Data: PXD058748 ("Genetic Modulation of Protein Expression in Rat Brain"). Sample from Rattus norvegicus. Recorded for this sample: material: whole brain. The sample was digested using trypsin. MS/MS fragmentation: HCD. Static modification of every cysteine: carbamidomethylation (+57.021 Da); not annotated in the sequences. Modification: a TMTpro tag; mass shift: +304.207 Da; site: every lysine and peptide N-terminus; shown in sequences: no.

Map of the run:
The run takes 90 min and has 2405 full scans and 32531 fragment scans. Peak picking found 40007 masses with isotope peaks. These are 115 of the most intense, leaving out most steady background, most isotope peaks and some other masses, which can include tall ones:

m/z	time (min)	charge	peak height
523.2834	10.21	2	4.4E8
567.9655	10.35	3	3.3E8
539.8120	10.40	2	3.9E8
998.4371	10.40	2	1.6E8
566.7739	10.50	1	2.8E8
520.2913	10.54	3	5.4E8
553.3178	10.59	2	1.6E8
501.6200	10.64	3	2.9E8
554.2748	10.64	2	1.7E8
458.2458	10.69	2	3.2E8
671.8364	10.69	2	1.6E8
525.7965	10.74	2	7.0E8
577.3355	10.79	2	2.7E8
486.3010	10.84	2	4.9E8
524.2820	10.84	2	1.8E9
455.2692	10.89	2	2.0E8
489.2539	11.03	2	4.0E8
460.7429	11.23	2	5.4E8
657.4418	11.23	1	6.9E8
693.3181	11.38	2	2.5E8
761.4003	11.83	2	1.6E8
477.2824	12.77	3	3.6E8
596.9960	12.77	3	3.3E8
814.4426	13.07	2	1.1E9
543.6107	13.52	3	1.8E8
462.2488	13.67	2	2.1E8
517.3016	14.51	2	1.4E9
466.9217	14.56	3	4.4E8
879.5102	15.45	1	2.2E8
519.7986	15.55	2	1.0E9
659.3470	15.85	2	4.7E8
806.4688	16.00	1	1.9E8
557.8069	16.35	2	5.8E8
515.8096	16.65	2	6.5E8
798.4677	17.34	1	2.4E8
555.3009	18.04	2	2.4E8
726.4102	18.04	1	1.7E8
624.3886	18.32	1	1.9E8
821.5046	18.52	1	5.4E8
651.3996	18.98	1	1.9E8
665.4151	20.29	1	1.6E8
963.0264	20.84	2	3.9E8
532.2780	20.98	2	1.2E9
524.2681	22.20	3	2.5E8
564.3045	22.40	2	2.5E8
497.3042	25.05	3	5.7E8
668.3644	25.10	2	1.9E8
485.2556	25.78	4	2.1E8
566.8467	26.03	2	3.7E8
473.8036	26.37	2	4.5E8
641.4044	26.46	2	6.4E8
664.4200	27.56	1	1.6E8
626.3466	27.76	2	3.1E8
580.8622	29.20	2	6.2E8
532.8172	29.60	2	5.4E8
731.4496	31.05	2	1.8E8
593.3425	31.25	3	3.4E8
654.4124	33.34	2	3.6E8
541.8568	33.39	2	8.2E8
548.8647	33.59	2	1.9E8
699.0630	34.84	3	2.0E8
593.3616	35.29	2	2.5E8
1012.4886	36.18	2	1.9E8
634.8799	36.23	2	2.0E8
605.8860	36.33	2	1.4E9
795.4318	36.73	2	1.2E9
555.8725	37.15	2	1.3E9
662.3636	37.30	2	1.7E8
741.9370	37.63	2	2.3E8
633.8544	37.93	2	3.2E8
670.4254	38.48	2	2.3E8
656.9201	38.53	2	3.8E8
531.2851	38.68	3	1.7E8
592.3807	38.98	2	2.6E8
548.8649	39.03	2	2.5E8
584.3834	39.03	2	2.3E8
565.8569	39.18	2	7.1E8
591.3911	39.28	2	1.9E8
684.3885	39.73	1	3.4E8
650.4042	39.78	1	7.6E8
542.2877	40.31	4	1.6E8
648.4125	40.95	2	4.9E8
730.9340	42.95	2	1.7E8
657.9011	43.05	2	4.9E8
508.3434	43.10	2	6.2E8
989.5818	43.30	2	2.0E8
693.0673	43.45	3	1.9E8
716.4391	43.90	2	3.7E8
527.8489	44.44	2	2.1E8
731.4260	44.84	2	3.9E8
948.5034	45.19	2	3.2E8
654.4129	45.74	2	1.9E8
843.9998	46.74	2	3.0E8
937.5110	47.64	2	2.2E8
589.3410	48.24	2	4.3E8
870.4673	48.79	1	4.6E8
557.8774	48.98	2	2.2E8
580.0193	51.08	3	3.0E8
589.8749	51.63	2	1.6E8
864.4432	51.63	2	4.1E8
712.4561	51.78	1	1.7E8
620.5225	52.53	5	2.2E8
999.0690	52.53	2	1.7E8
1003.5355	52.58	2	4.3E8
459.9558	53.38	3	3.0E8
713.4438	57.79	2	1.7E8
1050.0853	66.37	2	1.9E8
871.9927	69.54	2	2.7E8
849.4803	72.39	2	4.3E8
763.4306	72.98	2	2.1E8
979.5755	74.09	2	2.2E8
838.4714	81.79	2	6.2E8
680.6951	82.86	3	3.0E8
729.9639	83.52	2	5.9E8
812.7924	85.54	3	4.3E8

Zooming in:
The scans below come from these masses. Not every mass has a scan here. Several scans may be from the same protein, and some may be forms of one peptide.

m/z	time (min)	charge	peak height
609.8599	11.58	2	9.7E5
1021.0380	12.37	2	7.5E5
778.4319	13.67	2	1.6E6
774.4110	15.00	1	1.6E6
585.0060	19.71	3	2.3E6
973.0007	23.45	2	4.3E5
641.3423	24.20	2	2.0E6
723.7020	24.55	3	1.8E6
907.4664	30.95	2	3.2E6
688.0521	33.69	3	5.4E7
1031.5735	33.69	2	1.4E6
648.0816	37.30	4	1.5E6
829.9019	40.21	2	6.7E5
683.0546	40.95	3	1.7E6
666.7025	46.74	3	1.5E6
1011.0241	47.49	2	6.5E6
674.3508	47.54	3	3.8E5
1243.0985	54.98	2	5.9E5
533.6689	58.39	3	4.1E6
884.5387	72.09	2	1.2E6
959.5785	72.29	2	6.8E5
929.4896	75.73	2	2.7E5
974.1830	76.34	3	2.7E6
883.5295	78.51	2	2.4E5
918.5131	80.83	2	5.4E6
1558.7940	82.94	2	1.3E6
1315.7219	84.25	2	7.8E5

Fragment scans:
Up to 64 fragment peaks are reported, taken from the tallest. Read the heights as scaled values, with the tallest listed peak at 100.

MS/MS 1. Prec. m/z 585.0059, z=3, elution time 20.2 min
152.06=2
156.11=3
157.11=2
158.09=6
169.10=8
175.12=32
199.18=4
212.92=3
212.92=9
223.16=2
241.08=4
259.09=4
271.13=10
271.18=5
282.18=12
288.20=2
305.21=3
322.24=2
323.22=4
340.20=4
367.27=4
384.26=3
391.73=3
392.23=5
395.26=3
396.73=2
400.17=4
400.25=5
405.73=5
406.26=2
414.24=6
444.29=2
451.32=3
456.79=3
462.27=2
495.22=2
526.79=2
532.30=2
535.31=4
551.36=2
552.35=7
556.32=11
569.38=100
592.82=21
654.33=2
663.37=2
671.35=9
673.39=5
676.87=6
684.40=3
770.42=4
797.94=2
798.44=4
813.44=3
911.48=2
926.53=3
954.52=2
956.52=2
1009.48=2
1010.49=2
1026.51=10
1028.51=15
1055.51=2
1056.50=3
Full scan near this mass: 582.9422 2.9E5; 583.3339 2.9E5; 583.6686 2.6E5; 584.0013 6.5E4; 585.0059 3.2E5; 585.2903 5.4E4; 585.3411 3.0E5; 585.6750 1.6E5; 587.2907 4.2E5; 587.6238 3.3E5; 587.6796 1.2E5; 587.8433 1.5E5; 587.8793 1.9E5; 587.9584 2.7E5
Assignments: 175.12 (y1); 288.20 (y2); 569.38 (y5); 684.40 (y6); 813.44 (y7); 926.53 (y8); 532.30 (y9++); 414.24 (b4++); 535.31 (b6++); 592.82 (b7++); 676.87 (b9++); 157.11 (y1-H2O); 158.09 (y1-NH3); 271.18 (y2-NH3); 384.26 (y3-NH3); 552.35 (y5-NH3); 673.39 (b3-NH3); 405.73 (b4-NH3++); 462.27 (b5-NH3++); 526.79 (b6-NH3++); 169.10 (internal-PA); 282.18 (internal-PAL); 395.26 (internal-PALI); 495.22 (internal-HIED); 305.21 (intact tag)
Best match: RQTHIEDPALIR
Estimated probability: 99%

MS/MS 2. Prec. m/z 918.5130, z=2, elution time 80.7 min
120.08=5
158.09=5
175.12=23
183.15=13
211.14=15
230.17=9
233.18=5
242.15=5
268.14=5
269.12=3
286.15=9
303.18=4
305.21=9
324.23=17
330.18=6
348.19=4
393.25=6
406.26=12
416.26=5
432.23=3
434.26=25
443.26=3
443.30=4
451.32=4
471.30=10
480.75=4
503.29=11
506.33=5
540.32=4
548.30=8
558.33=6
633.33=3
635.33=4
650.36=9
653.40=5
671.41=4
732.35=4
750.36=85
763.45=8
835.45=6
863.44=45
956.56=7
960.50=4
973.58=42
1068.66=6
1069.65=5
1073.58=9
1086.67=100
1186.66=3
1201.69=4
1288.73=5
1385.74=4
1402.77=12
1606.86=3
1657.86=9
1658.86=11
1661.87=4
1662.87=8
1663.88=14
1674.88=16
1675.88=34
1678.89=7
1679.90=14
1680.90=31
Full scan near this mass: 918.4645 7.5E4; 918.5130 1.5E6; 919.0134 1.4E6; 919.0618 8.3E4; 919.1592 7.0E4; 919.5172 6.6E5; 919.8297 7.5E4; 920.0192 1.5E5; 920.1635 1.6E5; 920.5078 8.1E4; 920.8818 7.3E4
Assignments: 175.12 (y1); 303.18 (y2); 416.26 (y3); 503.29 (y4); 650.36 (y5); 763.45 (y6); 973.58 (y8); 1086.67 (y9); 1201.69 (y10); 1288.73 (y11); 1402.77 (y12); 434.26 (b1); 548.30 (b2); 635.33 (b3); 750.36 (b4); 863.44 (b5); 960.50 (b6); 1073.58 (b7); 1186.66 (b8); 158.09 (y1-NH3); 286.15 (y2-NH3); 633.33 (y5-NH3); 956.56 (y8-NH3); 1068.66 (y9-H2O); 1069.65 (y9-NH3); 1385.74 (y12-NH3); 732.35 (b4-H2O); 406.26 (a1); 835.45 (a5); 183.15 (internal-IP-CO); 211.14 (internal-IP); 242.15 (internal-LQ); 324.23 (internal-IPI); 330.18 (internal-LFS-H2O); 348.19 (internal-LFS); 471.30 (internal-PILF); 558.33 (internal-PILFS); 671.41 (internal-PILFSL); 120.08 (Imm-F); 305.21 (intact tag)
Best match: ENSDIPILFSLQR
Estimated probability: 99%

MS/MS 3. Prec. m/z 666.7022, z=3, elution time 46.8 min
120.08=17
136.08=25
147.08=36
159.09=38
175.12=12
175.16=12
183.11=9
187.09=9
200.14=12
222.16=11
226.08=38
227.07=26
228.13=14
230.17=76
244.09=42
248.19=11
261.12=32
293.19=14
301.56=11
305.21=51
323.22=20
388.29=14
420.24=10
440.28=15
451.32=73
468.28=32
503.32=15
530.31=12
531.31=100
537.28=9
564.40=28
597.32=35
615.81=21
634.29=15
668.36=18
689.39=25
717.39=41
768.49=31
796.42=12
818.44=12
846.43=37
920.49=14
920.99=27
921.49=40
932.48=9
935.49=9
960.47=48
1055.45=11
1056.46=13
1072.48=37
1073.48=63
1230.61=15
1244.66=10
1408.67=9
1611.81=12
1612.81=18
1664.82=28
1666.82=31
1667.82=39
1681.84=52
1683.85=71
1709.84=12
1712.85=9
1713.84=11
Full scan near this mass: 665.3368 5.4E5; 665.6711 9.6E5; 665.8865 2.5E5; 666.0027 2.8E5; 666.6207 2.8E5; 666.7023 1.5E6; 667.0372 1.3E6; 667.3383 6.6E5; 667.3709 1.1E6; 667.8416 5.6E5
Assignments: 451.32 (y1); 564.40 (y2); 768.49 (y4); 468.28 (b1); 597.32 (b2); 668.36 (b3); 796.42 (b4); 1230.61 (b7); 615.81 (b7++); 935.49 (b5-NH3); 440.28 (a1); 120.08 (Imm-F); 136.08 (Imm-Y); 305.21 (intact tag)
Best match: YEAQRYDGFLK
Estimated probability: 99%

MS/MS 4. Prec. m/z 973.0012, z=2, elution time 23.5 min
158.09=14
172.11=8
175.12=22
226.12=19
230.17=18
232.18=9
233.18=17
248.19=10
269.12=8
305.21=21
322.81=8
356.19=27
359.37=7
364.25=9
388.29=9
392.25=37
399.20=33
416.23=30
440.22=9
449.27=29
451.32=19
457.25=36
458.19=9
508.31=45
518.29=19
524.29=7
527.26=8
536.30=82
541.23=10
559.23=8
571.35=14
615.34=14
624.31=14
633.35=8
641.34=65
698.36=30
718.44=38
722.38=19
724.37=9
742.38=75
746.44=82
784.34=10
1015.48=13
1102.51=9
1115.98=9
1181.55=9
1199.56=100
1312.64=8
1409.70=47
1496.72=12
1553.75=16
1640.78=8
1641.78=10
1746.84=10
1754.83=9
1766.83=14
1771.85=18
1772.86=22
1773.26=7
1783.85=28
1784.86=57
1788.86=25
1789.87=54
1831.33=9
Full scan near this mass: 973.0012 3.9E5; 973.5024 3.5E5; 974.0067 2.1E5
Assignments: 175.12 (y1); 416.23 (y4); 641.34 (y6); 742.38 (y7); 1015.48 (y10); 1102.51 (y11); 1199.56 (y12); 1312.64 (y13); 1409.70 (y14); 1496.72 (y15); 1553.75 (y16); 392.25 (b1); 449.27 (b2); 536.30 (b3); 633.35 (b4); 746.44 (b5); 158.09 (y1-NH3); 399.20 (y4-NH3); 527.26 (y5-NH3); 624.31 (y6-NH3); 724.37 (y7-H2O); 1181.55 (y12-H2O); 518.29 (b3-H2O); 615.34 (b4-H2O); 364.25 (a1); 508.31 (a3); 718.44 (a5); 226.12 (internal-PQ); 458.19 (internal-PSGSE); 559.23 (internal-PSGSET); 305.21 (intact tag)
Best match: SGSPLPSGSETPQPSGR
Estimated probability: 99%

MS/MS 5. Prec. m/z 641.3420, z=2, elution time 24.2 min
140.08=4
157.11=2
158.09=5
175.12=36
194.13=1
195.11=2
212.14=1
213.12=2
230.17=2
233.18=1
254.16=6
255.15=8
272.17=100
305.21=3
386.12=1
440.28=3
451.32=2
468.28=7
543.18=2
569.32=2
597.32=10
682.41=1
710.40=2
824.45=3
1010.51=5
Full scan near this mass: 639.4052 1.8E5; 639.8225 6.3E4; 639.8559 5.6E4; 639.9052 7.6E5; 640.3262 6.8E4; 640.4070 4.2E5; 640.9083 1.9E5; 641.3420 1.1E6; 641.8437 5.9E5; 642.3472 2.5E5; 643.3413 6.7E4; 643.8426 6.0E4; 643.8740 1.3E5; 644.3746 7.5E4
Assignments: 175.12 (y1); 272.17 (y2); 468.28 (b1); 597.32 (b2); 710.40 (b3); 824.45 (b4); 1010.51 (b6); 157.11 (y1-H2O); 158.09 (y1-NH3); 254.16 (y2-H2O); 255.15 (y2-NH3); 440.28 (a1); 569.32 (a2); 682.41 (a3); 305.21 (intact tag)
Best match: YEINADPR
Estimated probability: 90%

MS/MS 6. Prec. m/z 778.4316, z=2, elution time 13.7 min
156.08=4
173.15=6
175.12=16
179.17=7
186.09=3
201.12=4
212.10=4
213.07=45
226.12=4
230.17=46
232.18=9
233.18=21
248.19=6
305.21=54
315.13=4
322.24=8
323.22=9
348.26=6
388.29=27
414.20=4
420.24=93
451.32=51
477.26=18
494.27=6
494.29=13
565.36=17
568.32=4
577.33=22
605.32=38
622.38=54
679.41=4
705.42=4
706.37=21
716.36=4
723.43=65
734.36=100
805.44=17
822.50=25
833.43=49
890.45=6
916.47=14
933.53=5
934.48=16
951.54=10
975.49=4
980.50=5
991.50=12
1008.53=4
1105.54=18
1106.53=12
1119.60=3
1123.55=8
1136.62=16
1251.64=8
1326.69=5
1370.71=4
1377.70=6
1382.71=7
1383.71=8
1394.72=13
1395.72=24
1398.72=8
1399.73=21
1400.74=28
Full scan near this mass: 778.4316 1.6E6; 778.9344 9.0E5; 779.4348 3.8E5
Assignments: 451.32 (y1); 565.36 (y2); 622.38 (y3); 723.43 (y4); 822.50 (y5); 951.54 (y6); 1136.62 (y8); 420.24 (b1); 477.26 (b2); 605.32 (b3); 734.36 (b4); 833.43 (b5); 934.48 (b6); 991.50 (b7); 1105.54 (b8); 705.42 (y4-H2O); 933.53 (y6-H2O); 1119.60 (y8-NH3); 716.36 (b4-H2O); 916.47 (b6-H2O); 577.33 (a3); 706.37 (a4); 805.44 (a5); 186.09 (internal-GQ); 201.12 (internal-VT); 315.13 (internal-GQE); 414.20 (internal-GQEV); 305.21 (intact tag)
Best match: DGQEVTGNK
Estimated probability: 99%

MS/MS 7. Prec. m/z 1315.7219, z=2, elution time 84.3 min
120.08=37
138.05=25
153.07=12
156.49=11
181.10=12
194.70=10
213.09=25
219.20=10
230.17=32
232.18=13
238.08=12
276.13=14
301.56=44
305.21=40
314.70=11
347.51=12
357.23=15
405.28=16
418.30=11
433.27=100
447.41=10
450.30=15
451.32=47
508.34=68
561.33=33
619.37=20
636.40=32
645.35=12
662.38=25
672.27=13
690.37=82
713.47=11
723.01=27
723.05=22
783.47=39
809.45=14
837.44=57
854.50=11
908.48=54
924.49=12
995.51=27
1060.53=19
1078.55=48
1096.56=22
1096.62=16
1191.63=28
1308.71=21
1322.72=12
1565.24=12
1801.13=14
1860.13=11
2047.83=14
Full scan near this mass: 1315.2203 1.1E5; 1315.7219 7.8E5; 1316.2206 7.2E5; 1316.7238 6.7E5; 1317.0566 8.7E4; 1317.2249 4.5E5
Assignments: 451.32 (y1); 508.34 (y2); 636.40 (y3); 783.47 (y4); 854.50 (y5); 1096.62 (y7); 1308.71 (y9); 433.27 (b1); 561.33 (b2); 690.37 (b3); 837.44 (b4); 908.48 (b5); 995.51 (b6); 1096.56 (b7); 1322.72 (b9); 619.37 (y3-NH3); 1078.55 (b7-H2O); 1191.63 (b8-H2O); 405.28 (a1); 662.38 (a3); 809.45 (a4); 213.09 (internal-PD); 276.13 (internal-FQ); 120.08 (Imm-F); 305.21 (intact tag)
Best match: QQEFASTLLPDIEAFQGK
Estimated probability: 99%

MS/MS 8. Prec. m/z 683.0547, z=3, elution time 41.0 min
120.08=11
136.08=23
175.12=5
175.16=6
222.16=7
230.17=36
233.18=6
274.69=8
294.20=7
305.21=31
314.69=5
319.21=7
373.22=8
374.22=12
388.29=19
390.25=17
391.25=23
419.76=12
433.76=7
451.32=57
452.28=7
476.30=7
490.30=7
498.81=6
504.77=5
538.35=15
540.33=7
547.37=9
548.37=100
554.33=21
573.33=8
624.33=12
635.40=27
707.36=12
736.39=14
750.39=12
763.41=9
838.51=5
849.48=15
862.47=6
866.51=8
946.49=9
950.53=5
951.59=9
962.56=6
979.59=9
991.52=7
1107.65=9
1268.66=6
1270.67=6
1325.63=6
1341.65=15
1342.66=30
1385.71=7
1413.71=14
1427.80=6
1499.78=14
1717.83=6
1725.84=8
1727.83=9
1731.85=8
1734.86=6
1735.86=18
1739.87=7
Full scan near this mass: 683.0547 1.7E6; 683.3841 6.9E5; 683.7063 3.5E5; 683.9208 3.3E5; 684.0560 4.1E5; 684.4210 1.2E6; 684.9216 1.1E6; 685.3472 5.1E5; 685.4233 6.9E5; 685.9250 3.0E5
Assignments: 451.32 (y1); 548.37 (y2); 274.69 (y2++); 866.51 (b4); 433.76 (b4++); 979.59 (b5); 490.30 (b5++); 1107.65 (b6); 554.33 (b6++); 1499.78 (b9); 750.39 (b9++); 573.33 (b2-NH3); 736.39 (b3-NH3); 849.48 (b4-NH3); 962.56 (b5-NH3); 838.51 (a4); 951.59 (a5); 136.08 (Imm-Y); 305.21 (intact tag)
Best match: REYLLQYNDPK
Estimated probability: 99%

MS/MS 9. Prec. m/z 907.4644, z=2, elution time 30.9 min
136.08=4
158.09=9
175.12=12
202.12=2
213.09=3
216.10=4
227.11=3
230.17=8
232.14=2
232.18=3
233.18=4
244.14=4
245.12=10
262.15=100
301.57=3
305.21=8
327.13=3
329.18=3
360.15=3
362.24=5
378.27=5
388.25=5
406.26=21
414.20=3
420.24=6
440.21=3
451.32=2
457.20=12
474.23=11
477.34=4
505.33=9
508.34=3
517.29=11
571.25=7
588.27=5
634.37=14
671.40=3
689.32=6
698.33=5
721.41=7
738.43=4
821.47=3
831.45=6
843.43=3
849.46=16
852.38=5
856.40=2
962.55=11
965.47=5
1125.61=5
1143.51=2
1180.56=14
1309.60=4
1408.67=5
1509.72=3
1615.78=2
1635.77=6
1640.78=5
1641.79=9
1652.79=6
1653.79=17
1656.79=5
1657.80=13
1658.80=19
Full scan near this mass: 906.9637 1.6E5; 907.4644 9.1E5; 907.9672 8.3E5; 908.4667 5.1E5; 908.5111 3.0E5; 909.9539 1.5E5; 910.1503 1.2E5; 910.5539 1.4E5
Assignments: 175.12 (y1); 262.15 (y2); 474.23 (y4); 588.27 (y5); 689.32 (y6); 852.38 (y7); 965.47 (y8); 1180.56 (y10); 1309.60 (y11); 1408.67 (y12); 406.26 (b1); 505.33 (b2); 634.37 (b3); 721.41 (b4); 849.46 (b5); 962.55 (b6); 1125.61 (b7); 158.09 (y1-NH3); 244.14 (y2-H2O); 245.12 (y2-NH3); 360.15 (y3-NH3); 457.20 (y4-NH3); 571.25 (y5-NH3); 831.45 (b5-H2O); 378.27 (a1); 477.34 (a2); 821.47 (a5); 213.09 (internal-PD); 216.10 (internal-SQ); 327.13 (internal-NPD); 329.18 (internal-SQL); 136.08 (Imm-Y); 305.21 (intact tag)
Best match: TVESQLYTNPDSR
Estimated probability: 99%

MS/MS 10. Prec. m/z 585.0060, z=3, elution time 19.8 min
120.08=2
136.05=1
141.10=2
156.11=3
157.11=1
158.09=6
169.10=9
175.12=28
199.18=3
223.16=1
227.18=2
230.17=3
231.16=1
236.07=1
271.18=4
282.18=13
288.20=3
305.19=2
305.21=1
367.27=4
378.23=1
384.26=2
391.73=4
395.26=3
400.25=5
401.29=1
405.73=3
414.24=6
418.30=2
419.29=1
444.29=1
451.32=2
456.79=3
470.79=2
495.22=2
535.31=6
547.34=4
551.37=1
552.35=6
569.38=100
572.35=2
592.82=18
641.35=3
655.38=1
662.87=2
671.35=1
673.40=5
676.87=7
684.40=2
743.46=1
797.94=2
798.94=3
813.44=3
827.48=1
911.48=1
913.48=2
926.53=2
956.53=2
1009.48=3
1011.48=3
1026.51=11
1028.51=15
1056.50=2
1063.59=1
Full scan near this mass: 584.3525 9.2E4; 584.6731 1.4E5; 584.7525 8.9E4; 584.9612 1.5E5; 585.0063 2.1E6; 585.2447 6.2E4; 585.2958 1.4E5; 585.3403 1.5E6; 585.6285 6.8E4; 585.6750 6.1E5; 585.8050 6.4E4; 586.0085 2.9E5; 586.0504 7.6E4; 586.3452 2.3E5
The same precursor as scan 1 and at about the same time. Recurring here: that scan's b7++, b9++, y1, y2, y5, y6, y7 and y8.
Assignments: 175.12 (y1); 288.20 (y2); 401.29 (y3); 569.38 (y5); 684.40 (y6); 813.44 (y7); 926.53 (y8); 1063.59 (y9); 231.16 (b1++); 827.48 (b4); 414.24 (b4++); 470.79 (b5++); 535.31 (b6++); 592.82 (b7++); 641.35 (b8++); 676.87 (b9++); 157.11 (y1-H2O); 158.09 (y1-NH3); 271.18 (y2-NH3); 384.26 (y3-NH3); 552.35 (y5-NH3); 572.35 (b2-NH3); 673.40 (b3-NH3); 405.73 (b4-NH3++); 141.10 (internal-PA-CO); 169.10 (internal-PA); 199.18 (internal-LI-CO); 227.18 (internal-LI); 282.18 (internal-PAL); 395.26 (internal-PALI); 495.22 (internal-HIED); 305.21 (intact tag)
Best match: RQTHIEDPALIR
Estimated probability: 99%

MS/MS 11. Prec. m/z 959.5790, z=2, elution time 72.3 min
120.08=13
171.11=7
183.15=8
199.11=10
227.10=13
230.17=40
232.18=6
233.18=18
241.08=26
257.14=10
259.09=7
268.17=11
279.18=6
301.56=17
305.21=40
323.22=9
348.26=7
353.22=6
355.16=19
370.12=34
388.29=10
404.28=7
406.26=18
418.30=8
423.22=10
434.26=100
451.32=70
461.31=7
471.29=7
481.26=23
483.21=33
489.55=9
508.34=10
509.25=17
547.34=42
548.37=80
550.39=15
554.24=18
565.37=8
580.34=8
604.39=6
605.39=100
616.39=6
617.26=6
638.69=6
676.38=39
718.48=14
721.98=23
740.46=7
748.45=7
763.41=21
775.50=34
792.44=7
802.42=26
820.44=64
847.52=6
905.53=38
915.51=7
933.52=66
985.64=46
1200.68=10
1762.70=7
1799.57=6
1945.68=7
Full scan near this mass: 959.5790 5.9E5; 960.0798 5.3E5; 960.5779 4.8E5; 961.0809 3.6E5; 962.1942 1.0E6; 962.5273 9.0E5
Assignments: 451.32 (y1); 548.37 (y2); 605.39 (y3); 718.48 (y4); 775.50 (y5); 985.64 (y7); 434.26 (b1); 547.34 (b2); 676.38 (b3); 763.41 (b4); 820.44 (b5); 933.52 (b6); 1200.68 (b9); 802.42 (b5-H2O); 915.51 (b6-H2O); 406.26 (a1); 792.44 (a5); 905.53 (a6); 171.11 (internal-GL); 268.17 (internal-GLP); 305.21 (intact tag)
Best match: EIESGLPLGLGPK
Estimated probability: 99%

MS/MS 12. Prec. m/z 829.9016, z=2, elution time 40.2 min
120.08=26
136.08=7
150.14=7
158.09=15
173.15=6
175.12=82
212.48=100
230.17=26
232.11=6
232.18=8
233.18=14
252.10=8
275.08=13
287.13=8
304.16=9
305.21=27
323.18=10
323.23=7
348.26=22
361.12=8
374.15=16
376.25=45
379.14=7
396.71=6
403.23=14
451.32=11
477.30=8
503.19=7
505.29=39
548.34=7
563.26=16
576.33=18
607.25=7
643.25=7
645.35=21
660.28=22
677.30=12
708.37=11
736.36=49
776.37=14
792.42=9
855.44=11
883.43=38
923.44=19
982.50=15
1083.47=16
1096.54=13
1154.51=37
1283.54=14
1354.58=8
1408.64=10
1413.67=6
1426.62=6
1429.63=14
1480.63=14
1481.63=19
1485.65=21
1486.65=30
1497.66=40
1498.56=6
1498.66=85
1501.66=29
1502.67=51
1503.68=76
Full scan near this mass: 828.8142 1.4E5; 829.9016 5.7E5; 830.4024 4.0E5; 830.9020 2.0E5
Assignments: 175.12 (y1); 304.16 (y2); 403.23 (y3); 563.26 (y4); 677.30 (y5); 776.37 (y6); 923.44 (y7); 1083.47 (y8); 1154.51 (y9); 1283.54 (y10); 376.25 (b1); 505.29 (b2); 576.33 (b3); 736.36 (b4); 883.43 (b5); 982.50 (b6); 1096.54 (b7); 158.09 (y1-NH3); 287.13 (y2-NH3); 660.28 (y5-NH3); 348.26 (a1); 477.30 (a2); 548.34 (a3); 708.37 (a4); 855.44 (a5); 275.08 (internal-NC); 361.12 (internal-EAC); 374.15 (internal-VNC); 379.14 (internal-ACF); 503.19 (internal-NCVE); 120.08 (Imm-F); 305.21 (intact tag)
Best match: AEACFVNCVER
Estimated probability: 99%

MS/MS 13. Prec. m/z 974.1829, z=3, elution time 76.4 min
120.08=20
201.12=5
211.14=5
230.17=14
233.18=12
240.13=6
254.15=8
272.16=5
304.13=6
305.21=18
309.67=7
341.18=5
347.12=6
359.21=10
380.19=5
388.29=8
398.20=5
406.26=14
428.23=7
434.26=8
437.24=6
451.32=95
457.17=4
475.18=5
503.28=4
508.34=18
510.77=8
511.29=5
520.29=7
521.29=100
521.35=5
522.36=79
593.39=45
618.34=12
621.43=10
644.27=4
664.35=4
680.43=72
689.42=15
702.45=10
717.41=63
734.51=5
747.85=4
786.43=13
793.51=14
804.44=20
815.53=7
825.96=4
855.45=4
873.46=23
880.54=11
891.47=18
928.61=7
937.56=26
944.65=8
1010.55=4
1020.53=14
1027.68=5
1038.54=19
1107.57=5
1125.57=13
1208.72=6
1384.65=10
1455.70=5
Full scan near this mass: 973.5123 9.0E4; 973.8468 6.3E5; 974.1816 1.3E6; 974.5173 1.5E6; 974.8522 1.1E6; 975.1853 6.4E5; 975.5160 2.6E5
Assignments: 451.32 (y1); 522.36 (y2); 593.39 (y3); 680.43 (y4); 793.51 (y5); 880.54 (y6); 937.56 (y7); 1208.72 (y10); 406.26 (b1); 521.29 (b2); 618.34 (b3); 717.41 (b4); 804.44 (b5); 891.47 (b6); 1038.54 (b7); 1125.57 (b8); 1384.65 (b11); 1455.70 (b12); 503.28 (b2-H2O); 786.43 (b5-H2O); 873.46 (b6-H2O); 1020.53 (b7-H2O); 1107.57 (b8-H2O); 689.42 (a4); 1010.55 (a7); 201.12 (internal-SL); 254.15 (internal-LGT-H2O); 272.16 (internal-LGT); 347.12 (internal-SSGD); 120.08 (Imm-F); 305.21 (intact tag)
Best match: TDPVSSFSSGDAGSLGTLGSLSAAK
Estimated probability: 99%

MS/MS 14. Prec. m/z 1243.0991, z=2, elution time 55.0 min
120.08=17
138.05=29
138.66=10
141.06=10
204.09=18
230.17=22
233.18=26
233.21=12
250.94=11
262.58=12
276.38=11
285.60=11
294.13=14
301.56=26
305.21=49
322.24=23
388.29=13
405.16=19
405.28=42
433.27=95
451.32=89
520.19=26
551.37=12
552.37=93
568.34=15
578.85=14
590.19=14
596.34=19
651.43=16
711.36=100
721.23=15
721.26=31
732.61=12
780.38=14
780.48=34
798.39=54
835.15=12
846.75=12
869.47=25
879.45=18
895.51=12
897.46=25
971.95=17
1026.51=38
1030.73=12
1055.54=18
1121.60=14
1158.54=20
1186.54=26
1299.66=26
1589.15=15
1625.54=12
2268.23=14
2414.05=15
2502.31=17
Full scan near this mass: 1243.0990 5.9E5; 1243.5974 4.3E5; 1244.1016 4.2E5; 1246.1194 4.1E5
Assignments: 451.32 (y1); 552.37 (y2); 651.43 (y3); 780.48 (y4); 895.51 (y5); 1055.54 (y6); 1299.66 (y8); 433.27 (b1); 596.34 (b2); 711.36 (b3); 798.39 (b4); 897.46 (b5); 1026.51 (b6); 1186.54 (b7); 780.38 (b4-H2O); 879.45 (b5-H2O); 405.28 (a1); 568.34 (a2); 869.47 (a5); 1158.54 (a7); 405.16 (internal-CPF); 520.19 (internal-PFCD); 120.08 (Imm-F); 305.21 (intact tag)
Best match: QYDSVECPFCDEVTK
Estimated probability: 99%

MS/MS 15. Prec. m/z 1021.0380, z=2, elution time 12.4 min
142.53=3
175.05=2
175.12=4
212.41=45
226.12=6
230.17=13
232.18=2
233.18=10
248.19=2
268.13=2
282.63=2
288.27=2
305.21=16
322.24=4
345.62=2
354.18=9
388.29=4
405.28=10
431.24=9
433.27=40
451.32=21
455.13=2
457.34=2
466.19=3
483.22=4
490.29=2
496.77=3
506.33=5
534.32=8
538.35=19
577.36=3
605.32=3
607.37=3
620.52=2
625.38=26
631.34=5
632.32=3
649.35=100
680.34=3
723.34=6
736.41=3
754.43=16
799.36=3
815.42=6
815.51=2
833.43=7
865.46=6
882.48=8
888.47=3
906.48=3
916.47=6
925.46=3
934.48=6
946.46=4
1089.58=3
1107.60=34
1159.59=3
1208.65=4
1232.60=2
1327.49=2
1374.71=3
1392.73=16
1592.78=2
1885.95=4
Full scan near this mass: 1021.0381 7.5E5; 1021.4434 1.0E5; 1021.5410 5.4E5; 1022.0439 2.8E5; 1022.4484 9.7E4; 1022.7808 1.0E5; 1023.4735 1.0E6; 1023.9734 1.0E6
Assignments: 451.32 (y1); 538.35 (y2); 625.38 (y3); 754.43 (y4); 882.48 (y5); 1107.60 (y7); 1208.65 (y8); 1392.73 (y10); 433.27 (b1); 534.32 (b2); 649.35 (b3); 833.43 (b5); 934.48 (b6); 1159.59 (b8); 607.37 (y3-H2O); 736.41 (y4-H2O); 865.46 (y5-NH3); 496.77 (y6-H2O++); 1089.58 (y7-H2O); 1374.71 (y10-H2O); 631.34 (b3-H2O); 632.32 (b3-NH3); 815.42 (b5-H2O); 916.47 (b6-H2O); 405.28 (a1); 506.33 (a2); 906.48 (a6); 226.12 (internal-PQ); 354.18 (internal-PQQ); 483.22 (internal-PQQE); 305.21 (intact tag)
Best match: QTDPSTPQQESSK
Estimated probability: 99%

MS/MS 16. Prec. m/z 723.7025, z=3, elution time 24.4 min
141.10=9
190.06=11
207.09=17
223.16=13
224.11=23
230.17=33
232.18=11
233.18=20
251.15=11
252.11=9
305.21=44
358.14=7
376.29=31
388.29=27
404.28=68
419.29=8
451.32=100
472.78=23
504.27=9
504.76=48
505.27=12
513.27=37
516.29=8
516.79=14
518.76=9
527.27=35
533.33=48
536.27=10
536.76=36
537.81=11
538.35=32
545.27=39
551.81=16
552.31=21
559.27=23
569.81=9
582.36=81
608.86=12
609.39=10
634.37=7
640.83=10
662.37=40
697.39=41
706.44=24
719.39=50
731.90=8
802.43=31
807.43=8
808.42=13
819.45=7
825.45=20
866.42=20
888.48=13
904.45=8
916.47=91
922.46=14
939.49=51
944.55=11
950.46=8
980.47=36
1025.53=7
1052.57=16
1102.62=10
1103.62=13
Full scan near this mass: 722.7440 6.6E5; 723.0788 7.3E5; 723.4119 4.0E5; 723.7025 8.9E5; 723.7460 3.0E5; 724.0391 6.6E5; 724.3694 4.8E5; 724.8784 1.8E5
Assignments: 451.32 (y1); 582.36 (y2); 697.39 (y3); 825.45 (y4); 939.49 (y5); 1052.57 (y6); 404.28 (b1); 533.33 (b2); 662.37 (b3); 719.39 (b4); 866.42 (b5); 980.47 (b6); 559.27 (b7++); 807.43 (y4-H2O); 808.42 (y4-NH3); 922.46 (y5-NH3); 802.43 (b5-CH4SO); 916.47 (b6-CH4SO); 376.29 (a1); 634.37 (a3); 223.16 (internal-HI-CO); 224.11 (internal-NH-CO); 251.15 (internal-HI); 252.11 (internal-NH); 358.14 (internal-NQD); 305.21 (intact tag)
Best match: VEEGM[Oxidation]NHINQDMK
Estimated probability: 99%
Another precursor seems to contribute: RPISADSAIMNPASK, charge 3, m/z 722.74; its peaks: 538.35 (y2); 609.39 (y3); 706.44 (y4); 944.55 (b6); 1102.62 (b8)

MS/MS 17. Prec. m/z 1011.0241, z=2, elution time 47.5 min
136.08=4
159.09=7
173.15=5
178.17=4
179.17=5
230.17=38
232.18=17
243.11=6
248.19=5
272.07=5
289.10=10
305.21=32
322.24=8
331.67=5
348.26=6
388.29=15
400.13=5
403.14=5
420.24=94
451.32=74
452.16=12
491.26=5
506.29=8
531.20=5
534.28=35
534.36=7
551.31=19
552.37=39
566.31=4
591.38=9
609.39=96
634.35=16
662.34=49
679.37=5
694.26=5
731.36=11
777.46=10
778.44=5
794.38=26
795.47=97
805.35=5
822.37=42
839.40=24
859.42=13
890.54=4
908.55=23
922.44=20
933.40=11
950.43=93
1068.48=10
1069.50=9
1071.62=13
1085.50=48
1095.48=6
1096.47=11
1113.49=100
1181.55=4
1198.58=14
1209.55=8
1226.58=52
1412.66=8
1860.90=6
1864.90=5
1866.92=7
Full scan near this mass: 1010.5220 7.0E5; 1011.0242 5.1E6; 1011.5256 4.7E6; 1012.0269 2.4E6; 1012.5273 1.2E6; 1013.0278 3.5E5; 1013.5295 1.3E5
Assignments: 451.32 (y1); 552.37 (y2); 609.39 (y3); 795.47 (y4); 908.55 (y5); 1071.62 (y6); 420.24 (b1); 534.28 (b2); 662.34 (b3); 822.37 (b4); 950.43 (b5); 1113.49 (b6); 1226.58 (b7); 1412.66 (b8); 534.36 (y2-H2O); 591.38 (y3-H2O); 777.46 (y4-H2O); 778.44 (y4-NH3); 890.54 (y5-H2O); 805.35 (b4-NH3); 933.40 (b5-NH3); 1095.48 (b6-H2O); 1096.47 (b6-NH3); 1209.55 (b7-NH3); 506.29 (a2); 634.35 (a3); 794.38 (a4); 922.44 (a5); 1085.50 (a6); 1198.58 (a7); 243.11 (internal-NQ); 289.10 (internal-QC); 403.14 (internal-NQC); 452.16 (internal-CQY); 531.20 (internal-NQCQ); 136.08 (Imm-Y); 159.09 (Imm-W); 305.21 (intact tag)
Best match: DNQCQYIWGTK
Estimated probability: 99%

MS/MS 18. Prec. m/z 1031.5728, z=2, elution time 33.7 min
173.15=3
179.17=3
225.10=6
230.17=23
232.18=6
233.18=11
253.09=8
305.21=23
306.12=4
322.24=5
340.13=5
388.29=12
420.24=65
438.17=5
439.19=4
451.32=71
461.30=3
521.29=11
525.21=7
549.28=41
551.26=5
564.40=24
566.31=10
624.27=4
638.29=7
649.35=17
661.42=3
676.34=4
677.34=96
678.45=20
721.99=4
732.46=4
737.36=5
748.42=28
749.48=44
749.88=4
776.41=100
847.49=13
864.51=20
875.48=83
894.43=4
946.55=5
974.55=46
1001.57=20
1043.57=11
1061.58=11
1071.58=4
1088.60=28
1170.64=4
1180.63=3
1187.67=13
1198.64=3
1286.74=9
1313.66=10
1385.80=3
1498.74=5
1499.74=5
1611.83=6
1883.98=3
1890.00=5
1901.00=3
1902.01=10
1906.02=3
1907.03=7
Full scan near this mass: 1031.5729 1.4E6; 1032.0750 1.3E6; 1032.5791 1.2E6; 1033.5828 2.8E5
Assignments: 451.32 (y1); 564.40 (y2); 678.45 (y3); 749.48 (y4); 864.51 (y5); 1001.57 (y6); 1088.60 (y7); 1187.67 (y8); 1286.74 (y9); 1385.80 (y10); 420.24 (b1); 549.28 (b2); 677.34 (b3); 776.41 (b4); 875.48 (b5); 974.55 (b6); 1061.58 (b7); 1198.64 (b8); 1313.66 (b9); 1498.74 (b11); 749.88 (b11++); 1611.83 (b12); 661.42 (y3-NH3); 732.46 (y4-NH3); 847.49 (y5-NH3); 1071.58 (y7-NH3); 1170.64 (y8-NH3); 1043.57 (b7-H2O); 1180.63 (b8-H2O); 521.29 (a2); 649.35 (a3); 748.42 (a4); 946.55 (a6); 225.10 (internal-SH); 253.09 (internal-HD); 340.13 (internal-SHD); 438.17 (internal-HDAN); 439.19 (internal-VSHD); 305.21 (intact tag); 1499.74 (b11 isotope)
Best match: DEQVVVSHDANLK
Estimated probability: 99%

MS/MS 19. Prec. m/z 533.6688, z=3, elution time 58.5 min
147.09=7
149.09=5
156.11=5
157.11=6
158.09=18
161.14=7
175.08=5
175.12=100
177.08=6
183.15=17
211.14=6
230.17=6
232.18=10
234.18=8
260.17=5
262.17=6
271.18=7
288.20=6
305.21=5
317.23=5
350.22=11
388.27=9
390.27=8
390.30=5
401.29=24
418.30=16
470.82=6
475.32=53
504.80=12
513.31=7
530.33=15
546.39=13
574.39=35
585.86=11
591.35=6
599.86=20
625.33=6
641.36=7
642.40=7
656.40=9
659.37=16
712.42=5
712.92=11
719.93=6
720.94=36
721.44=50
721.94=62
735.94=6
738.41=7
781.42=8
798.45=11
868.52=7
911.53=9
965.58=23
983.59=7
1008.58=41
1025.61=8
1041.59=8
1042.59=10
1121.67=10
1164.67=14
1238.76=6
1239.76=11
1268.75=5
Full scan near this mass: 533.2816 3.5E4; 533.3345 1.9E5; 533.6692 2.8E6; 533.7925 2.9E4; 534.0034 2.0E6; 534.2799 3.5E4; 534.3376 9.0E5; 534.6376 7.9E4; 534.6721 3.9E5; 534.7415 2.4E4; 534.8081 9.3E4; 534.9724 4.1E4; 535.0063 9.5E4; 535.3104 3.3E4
Assignments: 175.12 (y1); 288.20 (y2); 401.29 (y3); 530.33 (y4); 659.37 (y5); 1025.61 (y8); 513.31 (y8++); 591.35 (y10++); 418.30 (b1); 475.32 (b2); 574.39 (b3); 470.82 (b6++); 599.86 (b8++); 656.40 (b9++); 157.11 (y1-H2O); 158.09 (y1-NH3); 271.18 (y2-NH3); 641.36 (y5-H2O); 798.45 (y6-NH3); 911.53 (y7-NH3); 1008.58 (y8-NH3); 504.80 (y8-NH3++); 1164.67 (y10-NH3); 390.30 (a1); 546.39 (a3); 183.15 (internal-PI-CO); 211.14 (internal-PI); 625.33 (internal-PIREE); 738.41 (internal-PIREEL); 305.21 (intact tag)
Best match: LGVPIREELLR
Estimated probability: 99%

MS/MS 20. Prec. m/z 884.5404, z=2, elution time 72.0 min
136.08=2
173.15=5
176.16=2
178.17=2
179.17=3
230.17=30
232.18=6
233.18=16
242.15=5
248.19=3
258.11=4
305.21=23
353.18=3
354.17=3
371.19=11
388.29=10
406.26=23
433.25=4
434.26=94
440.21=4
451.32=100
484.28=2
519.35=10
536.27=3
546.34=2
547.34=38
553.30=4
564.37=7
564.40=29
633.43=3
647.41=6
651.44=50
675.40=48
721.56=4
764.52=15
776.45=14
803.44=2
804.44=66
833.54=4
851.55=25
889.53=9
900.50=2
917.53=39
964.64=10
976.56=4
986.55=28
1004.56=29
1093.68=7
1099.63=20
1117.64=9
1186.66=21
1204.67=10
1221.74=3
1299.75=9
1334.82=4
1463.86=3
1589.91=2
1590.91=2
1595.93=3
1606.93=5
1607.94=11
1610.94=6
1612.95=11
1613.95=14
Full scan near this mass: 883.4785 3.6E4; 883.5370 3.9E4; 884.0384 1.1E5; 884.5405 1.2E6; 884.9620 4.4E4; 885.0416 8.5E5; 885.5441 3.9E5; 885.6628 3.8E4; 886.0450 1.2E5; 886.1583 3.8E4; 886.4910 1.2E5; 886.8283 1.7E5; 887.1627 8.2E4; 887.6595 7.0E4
Assignments: 451.32 (y1); 564.40 (y2); 651.44 (y3); 764.52 (y4); 851.55 (y5); 964.64 (y6); 1093.68 (y7); 1221.74 (y8); 1334.82 (y9); 434.26 (b1); 547.34 (b2); 675.40 (b3); 804.44 (b4); 917.53 (b5); 1004.56 (b6); 1117.64 (b7); 1204.67 (b8); 633.43 (y3-H2O); 833.54 (y5-H2O); 900.50 (b5-NH3); 986.55 (b6-H2O); 1099.63 (b7-H2O); 1186.66 (b8-H2O); 1299.75 (b9-H2O); 406.26 (a1); 519.35 (a2); 647.41 (a3); 776.45 (a4); 889.53 (a5); 976.56 (a6); 242.15 (internal-LQ); 258.11 (internal-QE); 353.18 (internal-LQE-H2O); 371.19 (internal-LQE); 484.28 (internal-LQEL); 305.21 (intact tag)
Best match: ELQELSLSIK
Estimated probability: 99%

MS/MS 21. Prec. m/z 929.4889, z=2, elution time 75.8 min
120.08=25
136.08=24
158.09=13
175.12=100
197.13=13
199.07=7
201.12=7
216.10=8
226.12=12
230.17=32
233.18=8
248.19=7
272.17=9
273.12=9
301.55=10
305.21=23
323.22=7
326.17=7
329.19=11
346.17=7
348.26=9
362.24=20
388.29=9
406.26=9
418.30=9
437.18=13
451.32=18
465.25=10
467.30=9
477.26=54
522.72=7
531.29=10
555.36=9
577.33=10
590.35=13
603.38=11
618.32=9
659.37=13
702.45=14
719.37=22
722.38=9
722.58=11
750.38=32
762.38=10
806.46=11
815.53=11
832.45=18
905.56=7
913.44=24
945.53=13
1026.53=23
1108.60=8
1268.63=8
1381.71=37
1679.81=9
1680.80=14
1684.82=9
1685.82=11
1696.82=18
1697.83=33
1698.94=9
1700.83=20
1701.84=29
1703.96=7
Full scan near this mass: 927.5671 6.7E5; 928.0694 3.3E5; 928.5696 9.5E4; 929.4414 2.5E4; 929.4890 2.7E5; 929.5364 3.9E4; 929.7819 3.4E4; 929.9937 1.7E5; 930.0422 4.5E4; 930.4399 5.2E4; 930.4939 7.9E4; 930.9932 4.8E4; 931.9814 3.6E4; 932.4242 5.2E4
Assignments: 175.12 (y1); 531.29 (y4); 618.32 (y5); 719.37 (y6); 832.45 (y7); 945.53 (y8); 1108.60 (y9); 1268.63 (y10); 1381.71 (y11); 362.24 (b1); 477.26 (b2); 590.35 (b3); 750.38 (b4); 913.44 (b5); 1026.53 (b6); 158.09 (y1-NH3); 273.12 (y2-NH3); 722.38 (a4); 216.10 (internal-SQ); 437.18 (internal-LCY); 136.08 (Imm-Y); 305.21 (intact tag)
Best match: GDLCYLLTSQIDR
Estimated probability: 99%

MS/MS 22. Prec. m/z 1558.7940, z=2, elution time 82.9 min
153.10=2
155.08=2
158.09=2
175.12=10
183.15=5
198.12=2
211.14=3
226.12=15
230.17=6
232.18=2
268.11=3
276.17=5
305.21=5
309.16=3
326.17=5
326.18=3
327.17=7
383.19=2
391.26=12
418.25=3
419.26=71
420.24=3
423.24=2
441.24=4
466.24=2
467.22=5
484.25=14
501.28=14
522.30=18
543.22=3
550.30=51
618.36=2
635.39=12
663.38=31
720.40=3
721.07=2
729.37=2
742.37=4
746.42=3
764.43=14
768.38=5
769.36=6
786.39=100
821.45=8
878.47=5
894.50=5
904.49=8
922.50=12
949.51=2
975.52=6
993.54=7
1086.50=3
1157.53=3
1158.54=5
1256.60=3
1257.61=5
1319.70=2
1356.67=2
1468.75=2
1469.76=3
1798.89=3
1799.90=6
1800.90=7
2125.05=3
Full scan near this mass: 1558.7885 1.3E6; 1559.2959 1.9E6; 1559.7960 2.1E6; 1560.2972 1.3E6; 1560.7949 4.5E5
Assignments: 175.12 (y1); 276.17 (y2); 501.28 (y4); 729.37 (y6); 786.39 (y7); 1086.50 (y10); 1157.53 (y11); 1256.60 (y12); 1468.75 (y14); 1798.89 (y17); 419.26 (b1); 550.30 (b2); 663.38 (b3); 764.43 (b4); 821.45 (b5); 922.50 (b6); 993.54 (b7); 158.09 (y1-NH3); 484.25 (y4-NH3); 768.38 (y7-H2O); 769.36 (y7-NH3); 746.42 (b4-H2O); 904.49 (b6-H2O); 975.52 (b7-H2O); 391.26 (a1); 522.30 (a2); 635.39 (a3); 894.50 (a6); 155.08 (internal-GP); 183.15 (internal-PL-CO); 198.12 (internal-PQ-CO); 211.14 (internal-PL); 226.12 (internal-PQ); 309.16 (internal-PQT-H2O); 326.17 (internal-PLD); 327.17 (internal-PQT); 383.19 (internal-PLDG); 543.22 (internal-PLDGC); 305.21 (intact tag); 1469.76 (y14 isotope); 1799.90 (y17 isotope); 1800.90 (y17 2nd isotope)
Best match: NMITGTAPLDGCILVVAANDGPMPQTR
Estimated probability: 99%

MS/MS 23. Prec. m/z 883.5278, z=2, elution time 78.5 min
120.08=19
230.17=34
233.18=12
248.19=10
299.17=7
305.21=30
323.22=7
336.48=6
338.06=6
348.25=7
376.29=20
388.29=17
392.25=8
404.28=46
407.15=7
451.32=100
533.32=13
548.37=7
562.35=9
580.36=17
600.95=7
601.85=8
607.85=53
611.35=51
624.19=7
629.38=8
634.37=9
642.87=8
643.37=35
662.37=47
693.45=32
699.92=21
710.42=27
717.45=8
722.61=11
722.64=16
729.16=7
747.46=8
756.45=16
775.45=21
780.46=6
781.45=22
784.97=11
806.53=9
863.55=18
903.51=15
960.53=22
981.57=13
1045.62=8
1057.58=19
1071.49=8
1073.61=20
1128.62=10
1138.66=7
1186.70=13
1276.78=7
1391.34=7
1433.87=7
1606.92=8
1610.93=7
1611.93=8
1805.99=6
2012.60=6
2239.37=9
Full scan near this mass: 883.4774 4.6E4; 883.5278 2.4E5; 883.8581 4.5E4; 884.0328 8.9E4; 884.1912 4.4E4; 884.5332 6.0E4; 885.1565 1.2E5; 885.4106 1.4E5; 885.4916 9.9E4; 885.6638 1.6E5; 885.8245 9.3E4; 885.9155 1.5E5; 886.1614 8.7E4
Assignments: 451.32 (y1); 580.36 (y2); 693.45 (y3); 806.53 (y4); 863.55 (y5); 404.28 (b1); 533.32 (b2); 662.37 (b3); 775.45 (b4); 903.51 (b5); 960.53 (b6); 1073.61 (b7); 1186.70 (b8); 562.35 (y2-H2O); 376.29 (a1); 634.37 (a3); 747.46 (a4); 1045.62 (a7); 299.17 (internal-LQG); 305.21 (intact tag)
Best match: VEELQGLLEK
Estimated probability: 99%

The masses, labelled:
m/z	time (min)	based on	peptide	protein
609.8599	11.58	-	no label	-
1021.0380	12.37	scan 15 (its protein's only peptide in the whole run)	QTDPSTPQQESSK	Cdk13 (rests on one peptide)
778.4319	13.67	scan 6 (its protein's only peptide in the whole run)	DGQEVTGNK	Arhgap6 (rests on one peptide)
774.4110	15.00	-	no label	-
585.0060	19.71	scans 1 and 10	RQTHIEDPALIR	Ndufb4
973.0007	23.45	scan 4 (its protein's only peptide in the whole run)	SGSPLPSGSETPQPSGR	Itpkb (rests on one peptide)
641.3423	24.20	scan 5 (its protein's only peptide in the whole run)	YEINADPR	Tpbg (rests on one peptide)
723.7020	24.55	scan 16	VEEGM[Oxidation]NHINQDMK	a variant or close relative of Snap25
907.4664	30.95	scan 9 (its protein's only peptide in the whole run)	TVESQLYTNPDSR	Dock4 (rests on one peptide)
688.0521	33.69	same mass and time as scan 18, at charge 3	DEQVVVSHDANLK	Gdpd1
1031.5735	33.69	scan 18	DEQVVVSHDANLK	Gdpd1
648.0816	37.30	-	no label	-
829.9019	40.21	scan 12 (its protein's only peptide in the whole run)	AEACFVNCVER	Timm8a (rests on one peptide)
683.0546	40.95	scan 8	REYLLQYNDPK	Ndufb4
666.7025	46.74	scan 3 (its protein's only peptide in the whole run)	YEAQRYDGFLK	Abcb7 (rests on one peptide)
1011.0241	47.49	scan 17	DNQCQYIWGTK	Adam23
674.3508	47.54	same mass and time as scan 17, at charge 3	DNQCQYIWGTK	Adam23
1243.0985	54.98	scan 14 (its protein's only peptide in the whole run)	QYDSVECPFCDEVTK	Cdk9 (rests on one peptide)
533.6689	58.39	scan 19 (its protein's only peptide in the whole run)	LGVPIREELLR	Nherf1 (rests on one peptide)
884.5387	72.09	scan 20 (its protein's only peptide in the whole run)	ELQELSLSIK	Ufl1 (rests on one peptide)
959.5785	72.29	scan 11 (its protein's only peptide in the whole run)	EIESGLPLGLGPK	Frmpd3 (rests on one peptide)
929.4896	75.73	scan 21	GDLCYLLTSQIDR	Smcr8
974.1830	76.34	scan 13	TDPVSSFSSGDAGSLGTLGSLSAAK	Gprin1
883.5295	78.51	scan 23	VEELQGLLEK	Ppfia4
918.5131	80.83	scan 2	ENSDIPILFSLQR	Gdpd1
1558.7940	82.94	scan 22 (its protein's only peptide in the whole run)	NMITGTAPLDGCILVVAANDGPMPQTR	Tufm (rests on one peptide)
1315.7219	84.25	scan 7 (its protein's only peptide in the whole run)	QQEFASTLLPDIEAFQGK	Dnajc16 (rests on one peptide)

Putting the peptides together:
- Scans 1, 8 and 10: 2 peptides of NADH dehydrogenase [ubiquinone] 1 beta subcomplex subunit 4 (Ndufb4, A0A8I5ZPY8). These scans cover residues 45-67 of its 163 residues.
- Scans 2 and 18: 2 peptides of Lysophospholipase D GDPD1 (Gdpd1, Q0VGK4). These scans cover residues 80-92 and 192-204 of its 314 residues.